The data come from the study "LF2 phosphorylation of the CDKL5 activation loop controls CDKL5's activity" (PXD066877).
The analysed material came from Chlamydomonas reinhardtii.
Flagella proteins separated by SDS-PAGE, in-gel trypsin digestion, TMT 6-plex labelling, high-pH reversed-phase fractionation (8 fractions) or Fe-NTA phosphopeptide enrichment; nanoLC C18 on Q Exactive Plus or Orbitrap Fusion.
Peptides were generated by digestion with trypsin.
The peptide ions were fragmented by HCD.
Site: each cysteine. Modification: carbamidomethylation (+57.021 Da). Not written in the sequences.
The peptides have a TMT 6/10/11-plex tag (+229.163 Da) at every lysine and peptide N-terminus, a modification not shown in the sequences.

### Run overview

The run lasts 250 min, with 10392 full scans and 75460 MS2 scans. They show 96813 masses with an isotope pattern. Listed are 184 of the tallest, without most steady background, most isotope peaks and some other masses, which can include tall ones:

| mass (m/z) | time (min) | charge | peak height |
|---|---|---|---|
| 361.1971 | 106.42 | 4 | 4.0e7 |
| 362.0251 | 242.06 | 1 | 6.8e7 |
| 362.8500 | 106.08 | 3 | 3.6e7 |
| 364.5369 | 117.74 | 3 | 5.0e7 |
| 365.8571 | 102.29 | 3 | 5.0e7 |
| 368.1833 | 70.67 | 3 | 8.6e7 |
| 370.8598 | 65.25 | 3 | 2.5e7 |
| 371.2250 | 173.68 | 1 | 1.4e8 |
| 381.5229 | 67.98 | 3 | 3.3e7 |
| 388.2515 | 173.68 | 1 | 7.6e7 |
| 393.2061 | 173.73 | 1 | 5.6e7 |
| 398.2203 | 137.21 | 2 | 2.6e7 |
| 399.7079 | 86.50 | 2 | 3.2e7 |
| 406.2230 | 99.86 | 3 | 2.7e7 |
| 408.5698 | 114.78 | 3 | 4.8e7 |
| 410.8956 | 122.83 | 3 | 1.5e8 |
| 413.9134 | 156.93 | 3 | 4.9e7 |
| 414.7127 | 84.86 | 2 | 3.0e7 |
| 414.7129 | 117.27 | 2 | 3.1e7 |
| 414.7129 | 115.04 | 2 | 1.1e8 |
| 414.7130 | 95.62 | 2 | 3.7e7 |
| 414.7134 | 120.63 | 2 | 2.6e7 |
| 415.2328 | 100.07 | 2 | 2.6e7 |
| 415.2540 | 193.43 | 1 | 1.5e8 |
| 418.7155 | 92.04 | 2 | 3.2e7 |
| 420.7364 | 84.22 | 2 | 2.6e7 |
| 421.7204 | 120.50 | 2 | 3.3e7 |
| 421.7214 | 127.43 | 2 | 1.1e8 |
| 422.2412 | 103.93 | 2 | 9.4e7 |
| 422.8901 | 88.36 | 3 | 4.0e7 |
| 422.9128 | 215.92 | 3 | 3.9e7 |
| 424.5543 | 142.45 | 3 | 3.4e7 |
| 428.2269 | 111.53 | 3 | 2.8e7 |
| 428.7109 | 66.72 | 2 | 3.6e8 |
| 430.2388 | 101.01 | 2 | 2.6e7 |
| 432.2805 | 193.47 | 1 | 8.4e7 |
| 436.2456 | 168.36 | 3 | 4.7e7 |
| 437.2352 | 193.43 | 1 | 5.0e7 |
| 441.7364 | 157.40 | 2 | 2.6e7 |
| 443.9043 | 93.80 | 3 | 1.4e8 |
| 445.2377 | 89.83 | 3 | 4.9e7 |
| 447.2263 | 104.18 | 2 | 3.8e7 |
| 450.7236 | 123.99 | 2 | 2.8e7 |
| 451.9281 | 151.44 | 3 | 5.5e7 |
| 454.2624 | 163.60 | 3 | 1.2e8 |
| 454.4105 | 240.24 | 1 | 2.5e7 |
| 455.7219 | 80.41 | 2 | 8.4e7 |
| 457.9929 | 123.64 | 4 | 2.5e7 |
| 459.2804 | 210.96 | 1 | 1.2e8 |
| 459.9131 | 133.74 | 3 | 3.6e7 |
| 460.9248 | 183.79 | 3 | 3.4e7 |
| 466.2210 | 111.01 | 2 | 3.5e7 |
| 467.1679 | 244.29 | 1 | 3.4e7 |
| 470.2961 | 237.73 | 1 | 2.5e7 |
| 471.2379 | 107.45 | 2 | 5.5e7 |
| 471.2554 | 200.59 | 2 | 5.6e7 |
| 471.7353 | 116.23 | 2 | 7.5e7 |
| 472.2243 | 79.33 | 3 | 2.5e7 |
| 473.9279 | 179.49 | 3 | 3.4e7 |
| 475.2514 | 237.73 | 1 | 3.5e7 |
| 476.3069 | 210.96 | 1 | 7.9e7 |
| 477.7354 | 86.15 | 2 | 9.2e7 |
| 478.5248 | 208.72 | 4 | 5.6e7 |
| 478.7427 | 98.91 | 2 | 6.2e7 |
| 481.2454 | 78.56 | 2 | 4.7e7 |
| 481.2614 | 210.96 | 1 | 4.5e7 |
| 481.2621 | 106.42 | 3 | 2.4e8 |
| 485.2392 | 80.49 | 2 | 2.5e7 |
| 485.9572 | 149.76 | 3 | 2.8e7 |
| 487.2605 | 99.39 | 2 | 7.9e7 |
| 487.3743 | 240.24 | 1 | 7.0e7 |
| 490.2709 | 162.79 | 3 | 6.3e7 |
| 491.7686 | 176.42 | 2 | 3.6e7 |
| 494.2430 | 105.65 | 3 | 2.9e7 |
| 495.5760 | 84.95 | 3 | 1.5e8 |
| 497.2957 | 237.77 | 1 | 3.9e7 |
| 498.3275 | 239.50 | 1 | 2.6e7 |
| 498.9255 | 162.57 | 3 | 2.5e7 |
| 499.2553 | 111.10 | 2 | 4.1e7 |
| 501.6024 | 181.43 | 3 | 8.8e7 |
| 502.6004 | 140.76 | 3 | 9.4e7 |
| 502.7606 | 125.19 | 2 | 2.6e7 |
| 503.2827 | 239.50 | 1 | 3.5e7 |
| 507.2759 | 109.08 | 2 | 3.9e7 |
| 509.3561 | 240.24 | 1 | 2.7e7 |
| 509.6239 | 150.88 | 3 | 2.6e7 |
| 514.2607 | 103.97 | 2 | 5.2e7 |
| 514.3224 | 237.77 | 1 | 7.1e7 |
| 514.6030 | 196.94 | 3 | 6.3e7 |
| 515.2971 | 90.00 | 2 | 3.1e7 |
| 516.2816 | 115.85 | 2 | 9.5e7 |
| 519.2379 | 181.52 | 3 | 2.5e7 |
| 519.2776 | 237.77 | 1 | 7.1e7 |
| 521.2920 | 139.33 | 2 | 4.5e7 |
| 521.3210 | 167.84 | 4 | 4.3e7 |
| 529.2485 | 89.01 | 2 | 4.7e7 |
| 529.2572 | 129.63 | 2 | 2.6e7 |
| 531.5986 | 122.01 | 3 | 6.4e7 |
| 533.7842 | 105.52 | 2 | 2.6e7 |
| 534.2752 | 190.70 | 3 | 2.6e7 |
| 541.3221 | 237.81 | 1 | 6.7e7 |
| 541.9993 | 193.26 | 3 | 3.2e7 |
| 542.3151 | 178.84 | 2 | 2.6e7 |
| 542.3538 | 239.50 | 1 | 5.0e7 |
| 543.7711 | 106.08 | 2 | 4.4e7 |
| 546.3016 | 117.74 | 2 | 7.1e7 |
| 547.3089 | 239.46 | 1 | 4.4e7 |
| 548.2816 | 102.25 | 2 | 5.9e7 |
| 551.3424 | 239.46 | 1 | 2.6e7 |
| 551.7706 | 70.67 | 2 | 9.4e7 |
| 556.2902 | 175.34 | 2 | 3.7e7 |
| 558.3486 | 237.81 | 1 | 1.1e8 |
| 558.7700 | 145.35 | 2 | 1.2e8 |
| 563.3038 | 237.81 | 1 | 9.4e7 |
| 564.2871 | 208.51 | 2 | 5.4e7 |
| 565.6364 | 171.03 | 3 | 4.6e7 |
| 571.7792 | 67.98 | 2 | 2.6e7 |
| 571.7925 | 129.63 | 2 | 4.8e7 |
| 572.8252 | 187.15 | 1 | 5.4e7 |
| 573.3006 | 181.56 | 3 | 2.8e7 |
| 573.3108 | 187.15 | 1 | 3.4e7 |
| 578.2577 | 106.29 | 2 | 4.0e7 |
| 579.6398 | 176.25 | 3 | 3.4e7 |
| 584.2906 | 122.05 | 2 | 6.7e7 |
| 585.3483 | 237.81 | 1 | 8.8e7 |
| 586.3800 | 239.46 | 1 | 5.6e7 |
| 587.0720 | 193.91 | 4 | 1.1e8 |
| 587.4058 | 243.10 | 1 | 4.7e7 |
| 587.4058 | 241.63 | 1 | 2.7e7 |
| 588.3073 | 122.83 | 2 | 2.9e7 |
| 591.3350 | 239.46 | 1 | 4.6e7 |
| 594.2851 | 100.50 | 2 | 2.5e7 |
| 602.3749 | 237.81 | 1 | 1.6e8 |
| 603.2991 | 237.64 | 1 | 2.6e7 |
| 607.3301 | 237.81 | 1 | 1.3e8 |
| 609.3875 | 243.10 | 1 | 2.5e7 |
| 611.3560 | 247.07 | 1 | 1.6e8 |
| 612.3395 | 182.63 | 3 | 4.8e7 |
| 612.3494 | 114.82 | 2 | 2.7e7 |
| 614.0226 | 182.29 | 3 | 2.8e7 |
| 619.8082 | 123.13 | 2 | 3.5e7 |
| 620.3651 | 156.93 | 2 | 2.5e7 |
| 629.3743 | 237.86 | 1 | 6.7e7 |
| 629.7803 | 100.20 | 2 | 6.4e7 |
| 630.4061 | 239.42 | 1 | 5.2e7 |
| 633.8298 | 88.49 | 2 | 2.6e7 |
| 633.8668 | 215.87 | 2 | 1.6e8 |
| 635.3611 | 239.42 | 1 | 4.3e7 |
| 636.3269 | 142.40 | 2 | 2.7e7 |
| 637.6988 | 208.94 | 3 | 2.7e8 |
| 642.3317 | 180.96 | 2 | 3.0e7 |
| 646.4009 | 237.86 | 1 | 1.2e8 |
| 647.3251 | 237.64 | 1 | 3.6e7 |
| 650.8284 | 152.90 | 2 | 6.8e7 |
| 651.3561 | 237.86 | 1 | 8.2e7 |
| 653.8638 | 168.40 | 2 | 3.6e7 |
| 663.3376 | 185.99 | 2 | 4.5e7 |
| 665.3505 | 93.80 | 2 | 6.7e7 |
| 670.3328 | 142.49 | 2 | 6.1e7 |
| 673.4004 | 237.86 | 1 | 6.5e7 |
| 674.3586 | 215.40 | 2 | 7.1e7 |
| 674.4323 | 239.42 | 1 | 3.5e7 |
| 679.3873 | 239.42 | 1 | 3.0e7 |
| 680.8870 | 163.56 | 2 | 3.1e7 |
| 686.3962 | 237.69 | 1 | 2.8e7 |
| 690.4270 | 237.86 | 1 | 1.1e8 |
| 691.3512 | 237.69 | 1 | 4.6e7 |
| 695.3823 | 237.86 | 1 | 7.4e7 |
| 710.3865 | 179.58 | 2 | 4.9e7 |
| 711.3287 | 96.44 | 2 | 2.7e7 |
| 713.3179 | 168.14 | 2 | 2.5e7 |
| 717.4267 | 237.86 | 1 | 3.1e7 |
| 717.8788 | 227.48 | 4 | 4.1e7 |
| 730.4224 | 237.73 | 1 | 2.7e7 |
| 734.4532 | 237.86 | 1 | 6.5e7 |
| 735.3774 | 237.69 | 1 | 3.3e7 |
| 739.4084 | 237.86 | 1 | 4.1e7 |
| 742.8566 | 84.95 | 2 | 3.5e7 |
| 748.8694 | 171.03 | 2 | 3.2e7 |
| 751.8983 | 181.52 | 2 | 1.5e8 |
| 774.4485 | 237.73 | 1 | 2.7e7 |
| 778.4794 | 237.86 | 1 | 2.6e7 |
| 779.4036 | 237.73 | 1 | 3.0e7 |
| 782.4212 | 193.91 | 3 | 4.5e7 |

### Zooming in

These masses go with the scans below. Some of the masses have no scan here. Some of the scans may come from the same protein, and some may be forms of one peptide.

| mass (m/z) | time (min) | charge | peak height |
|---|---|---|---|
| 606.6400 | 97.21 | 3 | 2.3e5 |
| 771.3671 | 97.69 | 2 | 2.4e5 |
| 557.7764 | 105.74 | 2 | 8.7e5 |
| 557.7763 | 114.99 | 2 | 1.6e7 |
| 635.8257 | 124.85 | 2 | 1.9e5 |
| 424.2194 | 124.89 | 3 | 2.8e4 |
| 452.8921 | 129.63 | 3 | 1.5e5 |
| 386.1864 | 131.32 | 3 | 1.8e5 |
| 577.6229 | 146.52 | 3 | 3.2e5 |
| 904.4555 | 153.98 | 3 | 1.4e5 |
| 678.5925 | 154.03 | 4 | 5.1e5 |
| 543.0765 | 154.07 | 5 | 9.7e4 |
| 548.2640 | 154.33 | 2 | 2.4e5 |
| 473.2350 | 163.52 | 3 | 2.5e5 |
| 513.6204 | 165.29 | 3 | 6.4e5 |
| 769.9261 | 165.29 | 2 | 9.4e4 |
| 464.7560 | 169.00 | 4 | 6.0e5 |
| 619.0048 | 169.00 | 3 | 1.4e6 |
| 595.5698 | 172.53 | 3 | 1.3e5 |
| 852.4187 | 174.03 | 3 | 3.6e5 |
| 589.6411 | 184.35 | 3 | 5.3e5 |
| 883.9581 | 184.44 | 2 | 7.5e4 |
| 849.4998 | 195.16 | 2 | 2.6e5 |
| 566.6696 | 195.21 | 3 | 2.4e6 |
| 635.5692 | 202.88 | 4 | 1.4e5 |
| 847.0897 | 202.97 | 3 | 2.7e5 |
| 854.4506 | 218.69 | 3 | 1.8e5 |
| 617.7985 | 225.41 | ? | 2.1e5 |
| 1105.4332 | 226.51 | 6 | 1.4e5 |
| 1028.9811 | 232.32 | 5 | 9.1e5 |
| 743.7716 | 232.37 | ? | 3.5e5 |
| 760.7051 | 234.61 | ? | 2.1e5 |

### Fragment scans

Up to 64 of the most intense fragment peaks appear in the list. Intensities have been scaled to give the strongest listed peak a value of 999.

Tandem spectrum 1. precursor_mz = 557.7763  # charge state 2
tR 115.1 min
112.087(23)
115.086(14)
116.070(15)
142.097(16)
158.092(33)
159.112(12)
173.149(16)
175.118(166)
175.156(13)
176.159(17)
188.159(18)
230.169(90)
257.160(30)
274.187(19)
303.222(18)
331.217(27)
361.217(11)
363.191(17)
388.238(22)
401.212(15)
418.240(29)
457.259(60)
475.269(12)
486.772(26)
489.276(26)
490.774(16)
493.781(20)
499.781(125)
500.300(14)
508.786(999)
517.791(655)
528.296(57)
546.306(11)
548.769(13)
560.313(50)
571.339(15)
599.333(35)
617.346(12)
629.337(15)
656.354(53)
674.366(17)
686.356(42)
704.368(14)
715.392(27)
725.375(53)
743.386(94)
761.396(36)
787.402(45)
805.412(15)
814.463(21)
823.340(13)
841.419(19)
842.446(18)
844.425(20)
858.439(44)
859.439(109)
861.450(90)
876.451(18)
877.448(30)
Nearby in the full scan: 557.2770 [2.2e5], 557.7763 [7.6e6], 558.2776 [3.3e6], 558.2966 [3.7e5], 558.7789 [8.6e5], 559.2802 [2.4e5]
Possible sequences:
1. TGS(+79.97)AAGSVR 99%
Labelled peaks:
508.786  precursor-H3PO4(2+)
175.118  y1
743.386  b7-H3PO4
230.169  whole tag
457.259  b3-H3PO4
528.296  b4-H3PO4
656.354  b6-H3PO4
560.313  y6
686.356  y8-H3PO4
599.333  b5-H3PO4
158.092  y1-NH3
257.160  y2-NH3
418.240  y4
331.217  b1
489.276  y5
112.087  Imm-R-NH3
388.238  b2
274.187  y2
303.222  a1
401.212  y4-NH3
629.337  y7-H3PO4
548.769  precursor-H2O(2+)
361.217  y3

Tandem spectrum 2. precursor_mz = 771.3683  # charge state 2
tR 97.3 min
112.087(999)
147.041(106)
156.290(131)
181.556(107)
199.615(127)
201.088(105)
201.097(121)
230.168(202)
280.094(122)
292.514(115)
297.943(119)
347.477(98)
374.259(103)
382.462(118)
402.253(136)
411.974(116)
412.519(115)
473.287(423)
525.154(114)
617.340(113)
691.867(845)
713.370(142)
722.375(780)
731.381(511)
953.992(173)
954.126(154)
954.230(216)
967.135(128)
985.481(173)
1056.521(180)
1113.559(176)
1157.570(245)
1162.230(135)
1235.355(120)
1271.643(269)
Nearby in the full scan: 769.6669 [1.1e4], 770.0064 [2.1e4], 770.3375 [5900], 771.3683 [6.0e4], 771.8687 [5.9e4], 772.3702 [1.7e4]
Possible sequences:
1. ATSGANGS(+79.97)GGNALR 40%
2. ATS(+79.97)GANGSGGNALR 15%
Labelled peaks, taking the likeliest candidate:
112.087  Imm-R-NH3
722.375  precursor-H3PO4(2+)
731.381  b6
473.287  y4
230.168  whole tag
713.370  b6-H2O
402.253  b2
617.340  b5
374.259  a2

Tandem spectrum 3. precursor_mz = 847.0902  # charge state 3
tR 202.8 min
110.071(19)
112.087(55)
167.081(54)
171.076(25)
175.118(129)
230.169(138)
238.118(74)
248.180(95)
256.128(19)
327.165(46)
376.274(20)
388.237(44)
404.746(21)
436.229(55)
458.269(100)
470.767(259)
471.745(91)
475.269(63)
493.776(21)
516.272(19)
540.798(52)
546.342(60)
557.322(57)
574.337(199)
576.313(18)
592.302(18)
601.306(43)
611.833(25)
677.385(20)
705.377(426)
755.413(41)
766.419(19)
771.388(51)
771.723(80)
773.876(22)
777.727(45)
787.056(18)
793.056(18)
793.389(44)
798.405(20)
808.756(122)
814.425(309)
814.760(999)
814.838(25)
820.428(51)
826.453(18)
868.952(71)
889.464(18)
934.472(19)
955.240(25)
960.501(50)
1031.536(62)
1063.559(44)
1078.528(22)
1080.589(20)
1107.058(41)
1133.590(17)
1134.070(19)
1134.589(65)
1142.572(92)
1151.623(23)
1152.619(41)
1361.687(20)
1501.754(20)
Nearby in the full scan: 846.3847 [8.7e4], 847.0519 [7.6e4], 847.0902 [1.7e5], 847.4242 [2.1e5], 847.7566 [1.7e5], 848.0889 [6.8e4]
Possible sequences:
1. GTSVMPSAATSAAAS(+79.97)PAASRPVSR 99%
Labelled peaks:
705.377  b5
814.425  precursor-H3PO4(3+)
470.767  y9(2+)
574.337  b4
230.169  whole tag
175.118  y1
458.269  y4
238.118  int(PSA-H2O)
868.952  y19-H3PO4(2+)
475.269  b3
1031.536  b9
546.342  a4
112.087  Imm-R-NH3
540.798  y11-H3PO4(2+)
820.428  y18-H3PO4(2+)
960.501  b8
327.165  int(PSAA)
388.237  b2
755.413  y7-NH3
611.833  y13-H3PO4(2+)
1151.623  y12-H3PO4
1361.687  b13
1501.754  b15-H3PO4
1080.589  y11-H3PO4
677.385  a5
256.128  int(PSA)
934.472  y20-H3PO4(2+)
889.464  b7
576.313  y12-H3PO4(2+)
826.453  y8-NH3

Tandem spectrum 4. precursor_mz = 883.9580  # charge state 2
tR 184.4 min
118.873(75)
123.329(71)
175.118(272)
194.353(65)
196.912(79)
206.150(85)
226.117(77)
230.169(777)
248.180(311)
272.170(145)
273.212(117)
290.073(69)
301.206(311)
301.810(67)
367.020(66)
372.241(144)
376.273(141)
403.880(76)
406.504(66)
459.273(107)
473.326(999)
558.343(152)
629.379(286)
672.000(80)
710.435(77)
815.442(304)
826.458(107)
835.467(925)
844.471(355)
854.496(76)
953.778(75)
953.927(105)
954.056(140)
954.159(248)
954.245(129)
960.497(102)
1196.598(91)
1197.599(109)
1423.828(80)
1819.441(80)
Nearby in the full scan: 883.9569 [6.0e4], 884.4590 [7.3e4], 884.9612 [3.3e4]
Possible sequences:
1. AASVAADSGPGT(+79.97)PK 85%
2. AASVAADS(+79.97)GPGTPK 10%
Labelled peaks, taking the likeliest candidate:
473.326  y2
230.169  whole tag
301.206  b1
815.442  b7
629.379  b5
558.343  b4
372.241  b2
376.273  y1
273.212  a1
1197.599  b12-H3PO4 M+1
459.273  b3
1196.598  b12-H3PO4
710.435  y5-H3PO4
854.496  y7-H3PO4

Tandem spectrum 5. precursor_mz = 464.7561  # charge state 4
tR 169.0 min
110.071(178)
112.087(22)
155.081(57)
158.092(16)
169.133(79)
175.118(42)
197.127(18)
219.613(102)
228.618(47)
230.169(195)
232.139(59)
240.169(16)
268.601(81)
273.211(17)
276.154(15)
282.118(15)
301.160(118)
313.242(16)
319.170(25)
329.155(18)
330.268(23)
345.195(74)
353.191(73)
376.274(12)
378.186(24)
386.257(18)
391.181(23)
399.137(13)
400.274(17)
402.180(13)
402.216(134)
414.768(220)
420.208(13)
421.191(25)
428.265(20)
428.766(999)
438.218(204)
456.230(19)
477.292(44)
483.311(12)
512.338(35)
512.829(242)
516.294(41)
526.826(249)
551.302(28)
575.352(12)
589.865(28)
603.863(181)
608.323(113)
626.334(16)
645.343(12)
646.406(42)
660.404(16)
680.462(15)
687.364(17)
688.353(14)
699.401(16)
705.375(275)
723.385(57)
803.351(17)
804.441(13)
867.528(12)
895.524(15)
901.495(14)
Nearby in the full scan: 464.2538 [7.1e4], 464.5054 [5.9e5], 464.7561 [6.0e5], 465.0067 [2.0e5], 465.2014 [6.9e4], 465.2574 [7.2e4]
Possible sequences:
1. DGPKPVPGIHS(+79.97)GR isolated at M+1 99%
Labelled peaks:
428.766  b4(2+)
705.375  y7-H3PO4
526.826  b6(2+)
438.218  y4-H3PO4
230.169  whole tag
603.863  b8(2+)
110.071  Imm-H
402.216  b2
301.160  y3-H3PO4
608.323  y6-H3PO4
219.613  y4-H3PO4(2+)
268.601  y4(2+)
169.133  int(PV-CO)
345.195  b1
353.191  y7-H3PO4(2+)
232.139  y2
155.081  int(GP)
477.292  b5(2+)
175.118  y1
512.338  int(GPK)
551.302  y5-H3PO4
112.087  Imm-R-NH3
197.127  int(PV)
803.351  y7
660.404  b9(2+)
158.092  y1-NH3
276.154  y5-H3PO4(2+)
901.495  y9-H3PO4
402.180  y7(2+)
399.137  y3
804.441  y8-H3PO4
575.352  b7(2+)

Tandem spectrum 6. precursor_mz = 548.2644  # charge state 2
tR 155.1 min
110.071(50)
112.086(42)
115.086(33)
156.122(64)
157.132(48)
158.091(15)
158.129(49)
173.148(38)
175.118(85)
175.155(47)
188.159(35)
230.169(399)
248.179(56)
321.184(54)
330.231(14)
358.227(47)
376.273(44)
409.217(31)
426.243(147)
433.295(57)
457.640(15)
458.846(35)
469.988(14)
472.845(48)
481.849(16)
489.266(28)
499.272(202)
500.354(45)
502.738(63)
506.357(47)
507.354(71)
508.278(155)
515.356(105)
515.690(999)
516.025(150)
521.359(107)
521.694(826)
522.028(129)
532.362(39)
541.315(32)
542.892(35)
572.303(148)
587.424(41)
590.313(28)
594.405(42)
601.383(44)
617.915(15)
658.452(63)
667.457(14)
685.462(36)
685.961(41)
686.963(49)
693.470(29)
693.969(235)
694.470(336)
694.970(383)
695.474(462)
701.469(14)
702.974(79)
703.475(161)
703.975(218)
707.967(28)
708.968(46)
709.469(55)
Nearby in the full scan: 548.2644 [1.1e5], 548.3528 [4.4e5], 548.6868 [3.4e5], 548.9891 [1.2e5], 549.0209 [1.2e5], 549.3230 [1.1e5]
Possible sequences:
1. QMT(+79.97)PPGR 90%
Labelled peaks:
230.169  whole tag
499.272  precursor-H3PO4(2+)
572.303  b3-H3PO4
426.243  y4
175.118  y1
358.227  b1
112.086  Imm-R-NH3
409.217  y4-NH3
489.266  b2
158.091  y1-NH3
330.231  a1

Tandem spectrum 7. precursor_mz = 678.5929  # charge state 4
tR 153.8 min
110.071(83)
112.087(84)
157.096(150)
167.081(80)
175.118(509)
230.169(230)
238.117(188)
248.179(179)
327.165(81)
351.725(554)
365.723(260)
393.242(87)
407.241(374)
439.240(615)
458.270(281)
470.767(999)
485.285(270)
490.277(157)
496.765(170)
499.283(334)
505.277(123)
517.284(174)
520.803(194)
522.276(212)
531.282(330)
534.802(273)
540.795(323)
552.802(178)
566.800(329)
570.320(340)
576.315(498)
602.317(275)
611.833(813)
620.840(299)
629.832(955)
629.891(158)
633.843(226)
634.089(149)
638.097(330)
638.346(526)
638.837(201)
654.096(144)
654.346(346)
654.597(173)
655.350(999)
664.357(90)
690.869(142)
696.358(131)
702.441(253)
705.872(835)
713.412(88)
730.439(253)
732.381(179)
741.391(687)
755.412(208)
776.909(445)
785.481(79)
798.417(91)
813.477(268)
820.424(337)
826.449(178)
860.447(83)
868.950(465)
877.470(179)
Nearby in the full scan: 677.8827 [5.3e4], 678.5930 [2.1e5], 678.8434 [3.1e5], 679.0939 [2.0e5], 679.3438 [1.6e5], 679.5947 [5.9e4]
Compared with scan 3, the neutral mass is about 172.09 Da heavier. Recurring here: that scan's y1, y4 and y9(2+). Shifted by that mass: scan 3's b5 to 877.470 (b6 here).
Possible sequences:
1. RGTSVM(+15.99)PSAATSAAAS(+79.97)PAASRPVSR 99%
Labelled peaks:
470.767  y9(2+)
655.350  y14-H3PO4(2+)
705.872  y15-H3PO4(2+)
611.833  y13-H3PO4(2+)
741.391  y16-H3PO4(2+)
439.240  b6(2+)
175.118  y1
576.315  y12-H3PO4(2+)
868.950  y19-H3PO4(2+)
776.909  y17-H3PO4(2+)
654.346  precursor-H3PO4(4+) M+1
820.424  y18-H3PO4(2+)
531.282  b8(2+)
566.800  b9(2+)
540.795  y11-H3PO4(2+)
458.270  y4
602.317  b10(2+)
813.477  b6-CH4SO
365.723  b5(2+)
730.439  b5
702.441  a5
230.169  whole tag
522.276  b8-H2O(2+)
755.412  y7-NH3
877.470  b6
826.449  y8-NH3
654.597  precursor-H3PO4(4+) M+2
654.096  precursor-H3PO4(4+)
696.358  b12(2+)
505.277  y10-H3PO4(2+)
713.412  b5-NH3
112.087  Imm-R-NH3
860.447  b6-NH3
327.165  int(PSAA)

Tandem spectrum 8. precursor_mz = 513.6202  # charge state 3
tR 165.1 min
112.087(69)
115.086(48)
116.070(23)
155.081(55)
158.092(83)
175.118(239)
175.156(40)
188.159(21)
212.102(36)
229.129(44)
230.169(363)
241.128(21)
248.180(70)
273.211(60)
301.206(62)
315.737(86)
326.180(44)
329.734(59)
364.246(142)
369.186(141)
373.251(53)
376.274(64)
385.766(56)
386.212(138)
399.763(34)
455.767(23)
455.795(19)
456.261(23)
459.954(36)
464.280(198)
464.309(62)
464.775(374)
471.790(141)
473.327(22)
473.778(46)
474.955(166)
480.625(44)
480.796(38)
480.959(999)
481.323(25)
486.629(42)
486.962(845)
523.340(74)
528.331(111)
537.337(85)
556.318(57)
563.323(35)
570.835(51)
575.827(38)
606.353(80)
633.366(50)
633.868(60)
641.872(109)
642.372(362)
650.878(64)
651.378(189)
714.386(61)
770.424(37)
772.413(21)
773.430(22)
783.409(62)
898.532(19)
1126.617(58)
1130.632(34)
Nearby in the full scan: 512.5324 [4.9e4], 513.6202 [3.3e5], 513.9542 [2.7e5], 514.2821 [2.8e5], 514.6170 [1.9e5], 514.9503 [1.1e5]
Possible sequences:
1. AKS(+79.97)ASGLPGGR 95%
Labelled peaks:
480.959  precursor-H3PO4(3+)
230.169  whole tag
175.118  y1
364.246  b3-H3PO4(2+)
471.790  b6-H3PO4(2+)
369.186  y4-NH3
386.212  y4
528.331  b7-H3PO4(2+)
158.092  y1-NH3
112.087  Imm-R-NH3
301.206  b1
783.409  y9-H3PO4
714.386  y8
273.211  a1
329.734  b2(2+)
556.318  y6
570.835  y10-H3PO4(2+)
212.102  int(PGG)
399.763  b4-H3PO4(2+)

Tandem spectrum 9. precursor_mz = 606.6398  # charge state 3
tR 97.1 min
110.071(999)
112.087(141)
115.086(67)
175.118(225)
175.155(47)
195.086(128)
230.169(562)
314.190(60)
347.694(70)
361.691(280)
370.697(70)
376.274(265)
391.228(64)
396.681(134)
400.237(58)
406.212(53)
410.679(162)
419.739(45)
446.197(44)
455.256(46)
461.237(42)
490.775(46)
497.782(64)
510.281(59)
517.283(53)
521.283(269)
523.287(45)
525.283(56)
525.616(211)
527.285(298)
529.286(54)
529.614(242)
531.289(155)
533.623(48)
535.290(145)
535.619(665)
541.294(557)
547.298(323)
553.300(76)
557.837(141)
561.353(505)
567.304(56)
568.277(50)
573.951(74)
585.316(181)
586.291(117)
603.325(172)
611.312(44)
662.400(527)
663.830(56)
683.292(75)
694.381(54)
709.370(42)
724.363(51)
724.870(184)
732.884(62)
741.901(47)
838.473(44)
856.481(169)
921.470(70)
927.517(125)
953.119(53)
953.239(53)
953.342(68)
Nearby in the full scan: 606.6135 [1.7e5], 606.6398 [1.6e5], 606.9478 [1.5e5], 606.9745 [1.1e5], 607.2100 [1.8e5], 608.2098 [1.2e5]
Possible sequences:
1. T(+79.97)SGGAHAAGHTGQK 65%
2. TS(+79.97)GGAHAAGHTGQK 35%
Labelled peaks, taking the likeliest candidate:
110.071  Imm-H
230.169  whole tag
662.400  y4
561.353  y3
361.691  b6-H3PO4(2+)
376.274  y1
585.316  b5-H3PO4
856.481  y6
410.679  b6(2+)
927.517  y7
683.292  b5
921.470  b9-H3PO4
391.228  y5-H2O(2+)
400.237  y5(2+)
455.256  y7-H2O(2+)
490.775  y8-H2O(2+)
419.739  y6-H2O(2+)
838.473  y6-H2O
446.197  b7(2+)
461.237  b9-H3PO4(2+)

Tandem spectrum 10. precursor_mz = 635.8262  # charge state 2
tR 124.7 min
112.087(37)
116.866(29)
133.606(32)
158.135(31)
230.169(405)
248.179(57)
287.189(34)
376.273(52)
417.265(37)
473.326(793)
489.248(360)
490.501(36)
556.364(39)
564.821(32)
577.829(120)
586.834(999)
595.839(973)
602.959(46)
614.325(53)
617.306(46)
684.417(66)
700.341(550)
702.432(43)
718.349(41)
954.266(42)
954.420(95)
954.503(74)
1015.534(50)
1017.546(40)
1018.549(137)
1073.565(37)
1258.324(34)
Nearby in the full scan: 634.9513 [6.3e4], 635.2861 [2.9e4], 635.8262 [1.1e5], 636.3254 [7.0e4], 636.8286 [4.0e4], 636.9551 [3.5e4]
Possible sequences:
1. GSDAGT(+79.97)PK 99%
Labelled peaks:
586.834  precursor-H3PO4(2+)
473.326  y2
700.341  b6-H3PO4
230.169  whole tag
489.248  b3
684.417  y5-H3PO4
376.273  y1
617.306  b5
556.364  y3-H3PO4
287.189  b1

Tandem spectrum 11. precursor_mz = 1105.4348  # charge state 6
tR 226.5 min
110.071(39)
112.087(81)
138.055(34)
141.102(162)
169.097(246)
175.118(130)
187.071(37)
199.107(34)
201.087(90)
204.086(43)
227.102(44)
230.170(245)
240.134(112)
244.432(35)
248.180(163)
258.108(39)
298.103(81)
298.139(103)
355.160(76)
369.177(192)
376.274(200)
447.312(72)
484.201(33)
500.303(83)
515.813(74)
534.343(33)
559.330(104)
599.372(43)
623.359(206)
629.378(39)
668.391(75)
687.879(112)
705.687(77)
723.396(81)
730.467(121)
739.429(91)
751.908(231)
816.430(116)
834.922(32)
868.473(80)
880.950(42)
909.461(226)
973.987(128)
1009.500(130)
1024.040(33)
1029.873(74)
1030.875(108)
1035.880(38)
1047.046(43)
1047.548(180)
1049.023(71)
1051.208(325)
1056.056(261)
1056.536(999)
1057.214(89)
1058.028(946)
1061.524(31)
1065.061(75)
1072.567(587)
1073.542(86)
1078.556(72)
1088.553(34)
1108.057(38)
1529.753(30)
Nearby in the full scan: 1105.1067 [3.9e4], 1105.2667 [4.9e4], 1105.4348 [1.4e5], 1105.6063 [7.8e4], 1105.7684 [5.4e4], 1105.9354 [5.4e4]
Possible sequences: not identified

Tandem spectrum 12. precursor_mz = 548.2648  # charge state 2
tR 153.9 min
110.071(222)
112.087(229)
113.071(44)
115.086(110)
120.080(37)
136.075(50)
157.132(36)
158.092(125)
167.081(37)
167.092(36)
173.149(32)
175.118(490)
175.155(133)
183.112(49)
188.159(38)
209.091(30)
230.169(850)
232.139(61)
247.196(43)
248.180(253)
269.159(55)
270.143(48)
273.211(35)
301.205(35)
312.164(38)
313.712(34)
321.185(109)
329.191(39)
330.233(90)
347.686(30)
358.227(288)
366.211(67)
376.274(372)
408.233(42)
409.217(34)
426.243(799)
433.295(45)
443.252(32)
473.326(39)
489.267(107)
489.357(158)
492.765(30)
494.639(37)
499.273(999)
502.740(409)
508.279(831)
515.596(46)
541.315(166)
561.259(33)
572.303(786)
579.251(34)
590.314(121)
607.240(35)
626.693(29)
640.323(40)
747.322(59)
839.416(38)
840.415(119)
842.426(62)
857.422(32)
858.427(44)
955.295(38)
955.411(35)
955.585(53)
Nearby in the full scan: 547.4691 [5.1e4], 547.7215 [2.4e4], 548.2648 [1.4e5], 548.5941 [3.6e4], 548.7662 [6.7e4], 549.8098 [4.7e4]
The same precursor as scan 6. The peaks in common include scan 6's b1, b2, y1 and y4.
Possible sequences:
1. QMT(+79.97)PPGR 99%
Labelled peaks:
499.273  precursor-H3PO4(2+)
230.169  whole tag
426.243  y4
572.303  b3-H3PO4
175.118  y1
358.227  b1
112.087  Imm-R-NH3
158.092  y1-NH3
489.267  b2
330.233  a1
232.139  y2
408.233  y4-H2O
640.323  y6-H3PO4
329.191  y3
312.164  y3-NH3
409.217  y4-NH3

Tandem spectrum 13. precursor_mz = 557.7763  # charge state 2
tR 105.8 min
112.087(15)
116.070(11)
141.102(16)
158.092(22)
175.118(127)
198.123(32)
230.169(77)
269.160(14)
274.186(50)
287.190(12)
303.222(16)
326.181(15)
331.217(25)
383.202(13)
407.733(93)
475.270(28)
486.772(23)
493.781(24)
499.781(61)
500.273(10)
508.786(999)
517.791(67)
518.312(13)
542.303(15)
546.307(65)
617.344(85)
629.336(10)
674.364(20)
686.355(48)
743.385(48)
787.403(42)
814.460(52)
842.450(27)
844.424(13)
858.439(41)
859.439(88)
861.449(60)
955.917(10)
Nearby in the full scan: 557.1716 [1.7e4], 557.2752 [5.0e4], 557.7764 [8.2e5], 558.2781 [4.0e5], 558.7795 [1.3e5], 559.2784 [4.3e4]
Same precursor as scan 1, but 9 min earlier. A modification may sit on another residue here, which would move the fragments between the two sites. The peaks in common include that scan's b1, y1 and y2.
Possible sequences:
1. TGSAAGS(+79.97)VR 99%
Labelled peaks:
508.786  precursor-H3PO4(2+)
175.118  y1
617.344  b5
230.169  whole tag
546.307  b4
274.186  y2
743.385  b7-H3PO4
686.355  y8-H3PO4
475.270  b3
842.450  b8-H3PO4
331.217  b1
158.092  y1-NH3
674.364  b6
303.222  a1
542.303  y6-H3PO4
112.087  Imm-R-NH3
518.312  a4
629.336  y7-H3PO4

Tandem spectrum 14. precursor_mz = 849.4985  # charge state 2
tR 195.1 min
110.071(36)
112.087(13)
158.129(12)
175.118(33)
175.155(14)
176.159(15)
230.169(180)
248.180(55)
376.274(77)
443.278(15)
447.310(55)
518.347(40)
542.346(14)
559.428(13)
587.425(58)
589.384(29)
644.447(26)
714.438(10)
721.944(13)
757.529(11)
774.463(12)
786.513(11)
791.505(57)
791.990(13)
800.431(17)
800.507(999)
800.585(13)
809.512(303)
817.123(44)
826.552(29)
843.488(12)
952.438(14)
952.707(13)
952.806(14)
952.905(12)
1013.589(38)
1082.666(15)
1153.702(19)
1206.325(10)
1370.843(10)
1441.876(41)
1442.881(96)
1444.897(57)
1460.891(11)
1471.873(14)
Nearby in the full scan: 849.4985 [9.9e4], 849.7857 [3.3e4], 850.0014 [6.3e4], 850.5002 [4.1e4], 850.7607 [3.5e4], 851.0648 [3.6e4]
Possible sequences:
1. KGLS(+79.97)NAAAAK 99%
Labelled peaks:
800.507  precursor-H3PO4(2+)
230.169  whole tag
376.274  y1
587.425  b1
447.310  y2
518.347  y3
1013.589  y9-H3PO4
589.384  y4
826.552  b4-H3PO4
644.447  b2
1153.702  b8-H3PO4
1082.666  b7-H3PO4
559.428  a1
774.463  y6
843.488  y7-H3PO4
757.529  b3

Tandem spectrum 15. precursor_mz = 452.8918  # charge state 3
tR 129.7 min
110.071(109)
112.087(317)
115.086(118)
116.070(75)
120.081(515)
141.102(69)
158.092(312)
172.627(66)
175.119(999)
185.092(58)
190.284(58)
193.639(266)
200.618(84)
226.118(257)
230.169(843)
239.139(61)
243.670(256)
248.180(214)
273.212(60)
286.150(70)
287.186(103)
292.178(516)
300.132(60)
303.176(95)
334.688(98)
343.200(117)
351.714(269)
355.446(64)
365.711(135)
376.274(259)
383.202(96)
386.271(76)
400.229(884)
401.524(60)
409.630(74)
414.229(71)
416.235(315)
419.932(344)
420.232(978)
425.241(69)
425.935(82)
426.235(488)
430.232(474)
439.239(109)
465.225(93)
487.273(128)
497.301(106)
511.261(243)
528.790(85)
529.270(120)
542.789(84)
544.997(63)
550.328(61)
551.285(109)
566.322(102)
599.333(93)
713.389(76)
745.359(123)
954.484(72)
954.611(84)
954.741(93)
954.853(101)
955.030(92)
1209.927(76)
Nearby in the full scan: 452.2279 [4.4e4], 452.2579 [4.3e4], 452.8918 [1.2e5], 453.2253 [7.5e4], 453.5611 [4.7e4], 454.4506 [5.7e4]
Possible sequences:
1. RQS(+79.97)FEPQR 99%
Labelled peaks:
175.119  y1
420.232  precursor-H3PO4(3+)
400.229  y3
230.169  whole tag
292.178  b3-H3PO4(2+)
120.081  Imm-F
430.232  b5-H3PO4(2+)
112.087  Imm-R-NH3
158.092  y1-NH3
193.639  b1(2+)
226.118  y5(3+)
511.261  y4-H2O
365.711  b4-H3PO4(2+)
745.359  y6-H3PO4
529.270  y4
497.301  b2-NH3
383.202  y3-NH3
303.176  y2
542.789  b7-H3PO4(2+)
200.618  y3(2+)
386.271  b1
286.150  y2-NH3

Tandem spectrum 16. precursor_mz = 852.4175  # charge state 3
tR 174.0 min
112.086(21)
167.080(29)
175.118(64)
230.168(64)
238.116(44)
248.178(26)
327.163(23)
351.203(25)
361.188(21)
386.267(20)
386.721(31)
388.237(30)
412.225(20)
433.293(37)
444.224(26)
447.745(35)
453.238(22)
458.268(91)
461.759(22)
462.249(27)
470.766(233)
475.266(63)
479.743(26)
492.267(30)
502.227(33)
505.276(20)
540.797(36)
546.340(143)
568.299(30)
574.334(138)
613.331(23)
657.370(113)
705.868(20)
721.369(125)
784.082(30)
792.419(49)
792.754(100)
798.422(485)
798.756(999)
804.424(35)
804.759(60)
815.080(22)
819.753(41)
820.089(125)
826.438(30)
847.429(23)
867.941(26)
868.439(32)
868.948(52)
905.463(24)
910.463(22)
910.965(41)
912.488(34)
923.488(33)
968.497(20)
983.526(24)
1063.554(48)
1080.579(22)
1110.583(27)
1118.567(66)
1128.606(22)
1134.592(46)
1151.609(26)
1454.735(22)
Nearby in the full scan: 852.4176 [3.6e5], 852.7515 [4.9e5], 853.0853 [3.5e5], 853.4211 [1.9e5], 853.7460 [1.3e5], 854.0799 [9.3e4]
Compared with scan 3, the neutral mass is about 15.98 Da heavier. The peaks in common include scan 3's b2, b3, b4, y1, y4 and y9(2+). Shifted by that mass: that scan's b5 to 721.369.
Possible sequences:
1. GTSVM(+15.99)PSAATSAAAS(+79.97)PAASRPVSR 99%
Labelled peaks:
470.766  y9(2+)
546.340  a4
574.334  b4
721.369  b5
657.370  b5-CH4SO
458.268  y4
175.118  y1
230.168  whole tag
475.266  b3
868.948  y19-H3PO4(2+)
819.753  precursor-H3PO4(3+)
540.797  y11-H3PO4(2+)
912.488  b8-CH4SO
386.721  y7(2+)
388.237  b2
826.438  y8-NH3
462.249  y9-NH3(2+)
1151.609  y12-H3PO4
351.203  y6(2+)
983.526  b9-CH4SO
327.163  int(PSAA)
461.759  y9-H2O(2+)
1080.579  y11-H3PO4
112.086  Imm-R-NH3
412.225  int(ASRP)
505.276  y10-H3PO4(2+)
705.868  y15-H3PO4(2+)

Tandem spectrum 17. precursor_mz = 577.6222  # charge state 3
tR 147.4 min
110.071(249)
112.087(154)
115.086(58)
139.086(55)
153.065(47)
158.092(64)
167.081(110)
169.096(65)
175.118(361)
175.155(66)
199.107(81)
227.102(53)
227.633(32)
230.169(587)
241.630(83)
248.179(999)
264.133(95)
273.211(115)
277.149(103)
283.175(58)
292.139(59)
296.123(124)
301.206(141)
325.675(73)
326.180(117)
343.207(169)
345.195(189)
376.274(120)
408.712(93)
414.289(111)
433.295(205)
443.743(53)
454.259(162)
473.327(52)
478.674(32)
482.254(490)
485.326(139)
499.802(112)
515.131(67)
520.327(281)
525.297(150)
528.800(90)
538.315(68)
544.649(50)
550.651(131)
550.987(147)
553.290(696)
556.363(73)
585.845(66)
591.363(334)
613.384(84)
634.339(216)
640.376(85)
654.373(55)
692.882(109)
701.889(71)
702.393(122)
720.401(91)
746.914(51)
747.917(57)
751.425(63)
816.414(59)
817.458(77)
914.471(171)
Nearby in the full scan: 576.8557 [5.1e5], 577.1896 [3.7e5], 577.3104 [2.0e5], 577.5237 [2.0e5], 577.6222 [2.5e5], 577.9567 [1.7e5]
Possible sequences:
1. DHAPPS(+79.97)PEASGK 99%
Labelled peaks:
553.290  b3
230.169  whole tag
482.254  b2
591.363  y4
520.327  y3
110.071  Imm-H
433.295  y2
345.195  b1
454.259  a2
525.297  a3
702.393  y5-H2O
376.274  y1
277.149  b3(2+)
408.712  b6-H3PO4(2+)
720.401  y5
241.630  b2(2+)
817.458  y6
325.675  b4(2+)
816.414  b6-H3PO4
443.743  y7-H3PO4(2+)

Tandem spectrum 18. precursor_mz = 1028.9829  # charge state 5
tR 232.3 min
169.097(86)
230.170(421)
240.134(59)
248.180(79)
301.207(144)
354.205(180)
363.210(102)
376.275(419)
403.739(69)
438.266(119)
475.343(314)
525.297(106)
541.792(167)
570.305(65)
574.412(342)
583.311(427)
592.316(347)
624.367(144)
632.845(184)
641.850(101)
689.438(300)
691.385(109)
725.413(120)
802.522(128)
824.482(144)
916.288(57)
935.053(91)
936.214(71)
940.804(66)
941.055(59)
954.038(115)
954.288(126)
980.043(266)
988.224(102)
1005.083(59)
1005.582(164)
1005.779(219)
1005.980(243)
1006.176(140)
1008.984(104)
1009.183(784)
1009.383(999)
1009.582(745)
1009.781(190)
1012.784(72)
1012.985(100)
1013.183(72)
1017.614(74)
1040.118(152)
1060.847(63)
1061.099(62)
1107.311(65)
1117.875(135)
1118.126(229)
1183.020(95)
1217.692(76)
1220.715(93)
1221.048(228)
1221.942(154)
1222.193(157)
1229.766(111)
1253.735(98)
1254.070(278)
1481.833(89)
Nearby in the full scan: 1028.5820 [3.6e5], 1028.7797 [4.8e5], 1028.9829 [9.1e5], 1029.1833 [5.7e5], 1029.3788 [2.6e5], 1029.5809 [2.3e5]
Possible sequences:
1. AHSVTVSGNTVVINIKPGSEKPEAS(+79.97)GLRPTDIVSQLDVVK isolated at M+2 85%
2. AHSVTVSGNTVVINIKPGS(+79.97)EKPEASGLRPTDIVSQLDVVK isolated at M+2 10%
3. AHSVTVSGNTVVINIKPGSEKPEASGLRPT(+79.97)DIVSQLDVVK isolated at M+2 5%
Labelled peaks, taking the likeliest candidate:
1009.383  precursor-H3PO4(5+) M+2
1009.183  precursor-H3PO4(5+) M+1
1009.582  precursor-H3PO4(5+) M+3
583.311  b10-H2O(2+)
230.170  whole tag
376.275  y1
592.316  b10(2+)
574.412  y3
475.343  y2
689.438  y4
1118.126  y19-H3PO4(2+)
632.845  b11-H2O(2+)
354.205  b5-H2O(2+)
541.792  b9(2+)
1005.582  y17-H3PO4(2+) M+1
1040.118  b16(2+)
624.367  b4
301.207  b1
824.482  b6
802.522  y5
725.413  b5
438.266  b2
1229.766  y9
691.385  b12(2+)
525.297  b3
1008.984  precursor-H3PO4(5+)
363.210  b5(2+)
641.850  b11(2+)
935.053  y15(2+)
1481.833  y24-H3PO4(2+)
1017.614  y7
936.214  b21(3+)
403.739  b6-H2O(2+)
1005.083  y17-H3PO4(2+)

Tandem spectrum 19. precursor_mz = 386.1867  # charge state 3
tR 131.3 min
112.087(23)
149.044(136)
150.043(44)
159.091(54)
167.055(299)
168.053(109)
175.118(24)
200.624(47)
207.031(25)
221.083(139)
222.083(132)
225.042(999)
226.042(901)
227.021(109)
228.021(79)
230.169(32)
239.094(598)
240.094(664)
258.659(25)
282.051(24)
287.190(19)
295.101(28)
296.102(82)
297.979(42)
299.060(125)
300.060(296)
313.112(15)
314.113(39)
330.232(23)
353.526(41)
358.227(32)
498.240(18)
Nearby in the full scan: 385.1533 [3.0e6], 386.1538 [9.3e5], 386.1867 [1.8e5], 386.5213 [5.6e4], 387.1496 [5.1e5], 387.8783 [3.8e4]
Possible sequences:
1. GAWDRS(+79.97)R 60%
Labelled peaks:
159.091  Imm-W
200.624  y3-H3PO4(2+)
353.526  precursor-H3PO4(3+)
358.227  b2
230.169  whole tag
175.118  y1
112.087  Imm-R-NH3
330.232  a2
287.190  b1

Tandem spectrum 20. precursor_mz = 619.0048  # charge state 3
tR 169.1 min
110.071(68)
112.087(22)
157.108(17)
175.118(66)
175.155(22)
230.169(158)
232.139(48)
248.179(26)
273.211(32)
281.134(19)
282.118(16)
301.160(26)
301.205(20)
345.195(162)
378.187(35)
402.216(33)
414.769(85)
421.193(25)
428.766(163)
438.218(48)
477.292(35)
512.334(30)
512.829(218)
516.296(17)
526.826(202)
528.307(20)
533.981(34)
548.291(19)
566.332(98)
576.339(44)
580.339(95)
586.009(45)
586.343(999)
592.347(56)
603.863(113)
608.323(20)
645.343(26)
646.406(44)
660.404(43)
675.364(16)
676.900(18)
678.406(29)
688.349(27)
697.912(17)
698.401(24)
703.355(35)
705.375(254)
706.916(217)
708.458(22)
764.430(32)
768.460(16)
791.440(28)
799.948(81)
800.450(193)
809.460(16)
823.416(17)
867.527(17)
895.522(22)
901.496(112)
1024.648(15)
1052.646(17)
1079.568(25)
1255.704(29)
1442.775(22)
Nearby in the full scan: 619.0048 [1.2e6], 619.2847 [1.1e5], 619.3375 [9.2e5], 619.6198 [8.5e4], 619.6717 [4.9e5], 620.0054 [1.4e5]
Possible sequences:
1. DGPKPVPGIHS(+79.97)GR 99%
Labelled peaks:
586.343  precursor-H3PO4(3+)
705.375  y7-H3PO4
706.916  y12-H3PO4(2+)
526.826  b6(2+)
428.766  b4(2+)
345.195  b1
230.169  whole tag
603.863  b8(2+)
901.496  y9-H3PO4
110.071  Imm-H
175.118  y1
438.218  y4-H3PO4
232.139  y2
660.404  b9(2+)
477.292  b5(2+)
402.216  b2
512.334  int(GPK)
678.406  y11-H3PO4(2+)
301.160  y3-H3PO4
112.087  Imm-R-NH3
608.323  y6-H3PO4
1052.646  b6
157.108  y1-H2O
1024.648  a6

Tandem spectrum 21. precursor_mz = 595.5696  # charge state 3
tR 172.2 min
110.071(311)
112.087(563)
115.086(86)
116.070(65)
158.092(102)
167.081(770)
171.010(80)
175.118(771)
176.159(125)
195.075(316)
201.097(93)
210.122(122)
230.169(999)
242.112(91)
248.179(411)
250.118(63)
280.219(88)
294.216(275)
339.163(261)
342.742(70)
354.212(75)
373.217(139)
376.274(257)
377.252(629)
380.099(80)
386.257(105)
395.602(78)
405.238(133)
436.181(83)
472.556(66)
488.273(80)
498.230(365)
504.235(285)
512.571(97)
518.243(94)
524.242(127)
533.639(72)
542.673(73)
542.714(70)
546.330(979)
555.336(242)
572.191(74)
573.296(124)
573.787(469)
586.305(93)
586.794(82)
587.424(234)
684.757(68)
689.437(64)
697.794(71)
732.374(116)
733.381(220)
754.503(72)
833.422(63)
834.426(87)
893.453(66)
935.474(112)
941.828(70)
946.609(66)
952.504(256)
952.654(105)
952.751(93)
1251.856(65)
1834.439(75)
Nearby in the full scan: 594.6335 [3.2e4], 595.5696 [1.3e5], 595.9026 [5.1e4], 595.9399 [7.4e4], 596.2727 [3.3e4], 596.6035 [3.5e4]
Possible sequences: unassigned

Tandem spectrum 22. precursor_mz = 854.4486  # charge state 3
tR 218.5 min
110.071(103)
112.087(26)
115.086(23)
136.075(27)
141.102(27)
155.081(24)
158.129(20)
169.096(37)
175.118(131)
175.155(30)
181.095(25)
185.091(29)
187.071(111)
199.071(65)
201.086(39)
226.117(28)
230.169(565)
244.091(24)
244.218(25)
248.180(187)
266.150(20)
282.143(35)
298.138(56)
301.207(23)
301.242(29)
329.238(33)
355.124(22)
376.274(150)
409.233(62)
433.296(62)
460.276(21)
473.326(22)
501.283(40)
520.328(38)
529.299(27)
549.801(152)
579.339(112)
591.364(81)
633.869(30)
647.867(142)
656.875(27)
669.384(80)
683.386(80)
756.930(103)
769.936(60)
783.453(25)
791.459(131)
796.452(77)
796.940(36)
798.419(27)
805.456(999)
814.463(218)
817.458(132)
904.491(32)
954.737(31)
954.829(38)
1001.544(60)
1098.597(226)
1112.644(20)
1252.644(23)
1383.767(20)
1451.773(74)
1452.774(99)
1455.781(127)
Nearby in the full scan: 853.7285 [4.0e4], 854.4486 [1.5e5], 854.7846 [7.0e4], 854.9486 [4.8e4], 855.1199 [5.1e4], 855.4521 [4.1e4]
Relative to scan 17, this peptide measures about 830.48 Da heavier. Recurring here: that scan's y1, y2, y3, y4 and y6.
Possible sequences:
1. VMS(+79.97)VGKDHAPPSPEASGK 99%
Labelled peaks:
230.169  whole tag
1098.597  y9
549.801  y9(2+)
376.274  y1
647.867  b8-H3PO4(2+)
817.458  y6
579.339  b7-H3PO4(2+)
110.071  Imm-H
591.364  y4
683.386  b9-H3PO4(2+)
433.296  y2
409.233  y6(2+)
1001.544  y8
298.138  int(PEA)
520.328  y3
282.143  int(PPS)
329.238  b1
904.491  y7
301.242  a1
529.299  b3-H3PO4
460.276  b2
266.150  int(APP)

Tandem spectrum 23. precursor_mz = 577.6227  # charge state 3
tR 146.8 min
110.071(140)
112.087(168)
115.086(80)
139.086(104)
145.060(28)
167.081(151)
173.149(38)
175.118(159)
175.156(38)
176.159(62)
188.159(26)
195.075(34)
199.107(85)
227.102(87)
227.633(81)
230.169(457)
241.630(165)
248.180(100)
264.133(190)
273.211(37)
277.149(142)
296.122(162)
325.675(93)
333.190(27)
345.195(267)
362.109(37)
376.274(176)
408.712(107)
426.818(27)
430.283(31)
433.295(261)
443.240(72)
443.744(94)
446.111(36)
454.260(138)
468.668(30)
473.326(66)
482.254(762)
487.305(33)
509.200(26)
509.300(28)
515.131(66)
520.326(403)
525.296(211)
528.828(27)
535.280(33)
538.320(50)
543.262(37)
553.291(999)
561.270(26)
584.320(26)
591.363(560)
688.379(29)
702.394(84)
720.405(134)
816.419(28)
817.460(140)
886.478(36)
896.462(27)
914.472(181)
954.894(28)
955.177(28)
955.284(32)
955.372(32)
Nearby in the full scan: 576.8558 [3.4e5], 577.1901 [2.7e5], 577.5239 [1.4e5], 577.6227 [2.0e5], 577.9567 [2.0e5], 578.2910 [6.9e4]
The same precursor as scan 17. Recurring here: scan 17's b3(2+), b4(2+), y1, y2, y3, y4, y5 and y6.
Possible sequences:
1. DHAPPS(+79.97)PEASGK 99%
Labelled peaks:
553.291  b3
482.254  b2
591.363  y4
230.169  whole tag
520.326  y3
345.195  b1
433.295  y2
525.296  a3
376.274  y1
241.630  b2(2+)
277.149  b3(2+)
110.071  Imm-H
817.460  y6
454.260  a2
720.405  y5
408.712  b6-H3PO4(2+)
443.744  y7-H3PO4(2+)
325.675  b4(2+)
227.102  int(PE)
199.107  int(PE-CO)
702.394  y5-H2O
362.109  int(PPS(+79.97))
886.478  y7-H3PO4
535.280  b3-H2O
145.060  int(SG)
816.419  b6-H3PO4

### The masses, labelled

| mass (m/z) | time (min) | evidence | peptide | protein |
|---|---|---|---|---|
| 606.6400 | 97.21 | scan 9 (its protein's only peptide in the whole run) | T(+79.97)SGGAHAAGHTGQK (site uncertain) | PMA2 (rests on one peptide) |
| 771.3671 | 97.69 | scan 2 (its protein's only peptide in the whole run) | ATSGANGS(+79.97)GGNALR (only a guess) | Rad21/Rec8-like protein N-terminal domain-containing protein (A0A2K3D5W6), if the peptide is right (rests on one peptide) |
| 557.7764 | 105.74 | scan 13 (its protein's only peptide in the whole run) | TGSAAGS(+79.97)VR | Uncharacterized protein (A0A2K3DNB3) (rests on one peptide) |
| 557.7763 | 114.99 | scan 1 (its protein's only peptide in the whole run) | TGS(+79.97)AAGSVR | Uncharacterized protein (A0A2K3DNB3) (rests on one peptide) |
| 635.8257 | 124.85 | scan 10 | GSDAGT(+79.97)PK | Uncharacterized protein (A0A2K3E0P6) |
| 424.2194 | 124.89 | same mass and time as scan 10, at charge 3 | GSDAGT(+79.97)PK | Uncharacterized protein (A0A2K3E0P6) |
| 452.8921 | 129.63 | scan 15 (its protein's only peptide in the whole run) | RQS(+79.97)FEPQR | Uncharacterized protein (A0A2K3CWC7) (rests on one peptide) |
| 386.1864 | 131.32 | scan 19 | GAWDRS(+79.97)R (uncertain) | Uncharacterized protein (A0A2K3E0P6), if the peptide is right |
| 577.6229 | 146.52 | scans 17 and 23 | DHAPPS(+79.97)PEASGK | Uncharacterized protein (A0A2K3E0P6) |
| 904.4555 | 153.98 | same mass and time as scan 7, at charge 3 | RGTSVM(+15.99)PSAATSAAAS(+79.97)PAASRPVSR | Uncharacterized protein (A0A2K3E0P6) |
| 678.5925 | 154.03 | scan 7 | RGTSVM(+15.99)PSAATSAAAS(+79.97)PAASRPVSR | Uncharacterized protein (A0A2K3E0P6) |
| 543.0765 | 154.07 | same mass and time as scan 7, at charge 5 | RGTSVM(+15.99)PSAATSAAAS(+79.97)PAASRPVSR | Uncharacterized protein (A0A2K3E0P6) |
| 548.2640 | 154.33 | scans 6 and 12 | QMT(+79.97)PPGR | Uncharacterized protein (A0A2K3E0P6) |
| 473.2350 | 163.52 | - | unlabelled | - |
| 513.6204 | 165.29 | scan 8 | AKS(+79.97)ASGLPGGR | Uncharacterized protein (A0A2K3E0P6) |
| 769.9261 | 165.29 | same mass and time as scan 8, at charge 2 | AKS(+79.97)ASGLPGGR | Uncharacterized protein (A0A2K3E0P6) |
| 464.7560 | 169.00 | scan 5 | DGPKPVPGIHS(+79.97)GR isolated at M+1 | Uncharacterized protein (A0A2K3E0P6) |
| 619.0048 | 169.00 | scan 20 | DGPKPVPGIHS(+79.97)GR | Uncharacterized protein (A0A2K3E0P6) |
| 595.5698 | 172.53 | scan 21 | unlabelled | - |
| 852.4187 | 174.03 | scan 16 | GTSVM(+15.99)PSAATSAAAS(+79.97)PAASRPVSR | Uncharacterized protein (A0A2K3E0P6) |
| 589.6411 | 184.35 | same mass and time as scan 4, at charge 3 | AASVAADSGPGT(+79.97)PK (site uncertain) | Uncharacterized protein (A0A2K3E0P6) |
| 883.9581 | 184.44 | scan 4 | AASVAADSGPGT(+79.97)PK (site uncertain) | Uncharacterized protein (A0A2K3E0P6) |
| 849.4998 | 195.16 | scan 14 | KGLS(+79.97)NAAAAK | Uncharacterized protein (A0A2K3E0P6) |
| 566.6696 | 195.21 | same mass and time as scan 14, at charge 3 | KGLS(+79.97)NAAAAK | Uncharacterized protein (A0A2K3E0P6) |
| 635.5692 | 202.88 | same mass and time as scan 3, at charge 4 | GTSVMPSAATSAAAS(+79.97)PAASRPVSR | Uncharacterized protein (A0A2K3E0P6) |
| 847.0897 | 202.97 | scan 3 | GTSVMPSAATSAAAS(+79.97)PAASRPVSR | Uncharacterized protein (A0A2K3E0P6) |
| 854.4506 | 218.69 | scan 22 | VMS(+79.97)VGKDHAPPSPEASGK | Uncharacterized protein (A0A2K3E0P6) |
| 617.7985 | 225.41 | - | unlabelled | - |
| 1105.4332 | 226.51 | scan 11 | unlabelled | - |
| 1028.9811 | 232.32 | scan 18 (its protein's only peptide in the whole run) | AHSVTVSGNTVVINIKPGSEKPEAS(+79.97)GLRPTDIVSQLDVVK isolated at M+2 (site uncertain) | CBS domain-containing protein (A8J5B8) (rests on one peptide) |
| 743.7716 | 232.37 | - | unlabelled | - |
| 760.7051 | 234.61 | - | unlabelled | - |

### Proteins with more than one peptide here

- Scans 3, 4, 5, 6, 7, 8, 10, 12, 14, 16, 17, 20, 22 and 23: 10 peptides of Uncharacterized protein (CHLRE_02g084150v5, A0A2K3E0P6). These scans cover residues 1704-1717, 2052-2058, 2190-2202, 2207-2216, 2318-2335, 2432-2439, 2801-2825 and 2968-2978 of its 3306 residues. Scan 19 may belong here too.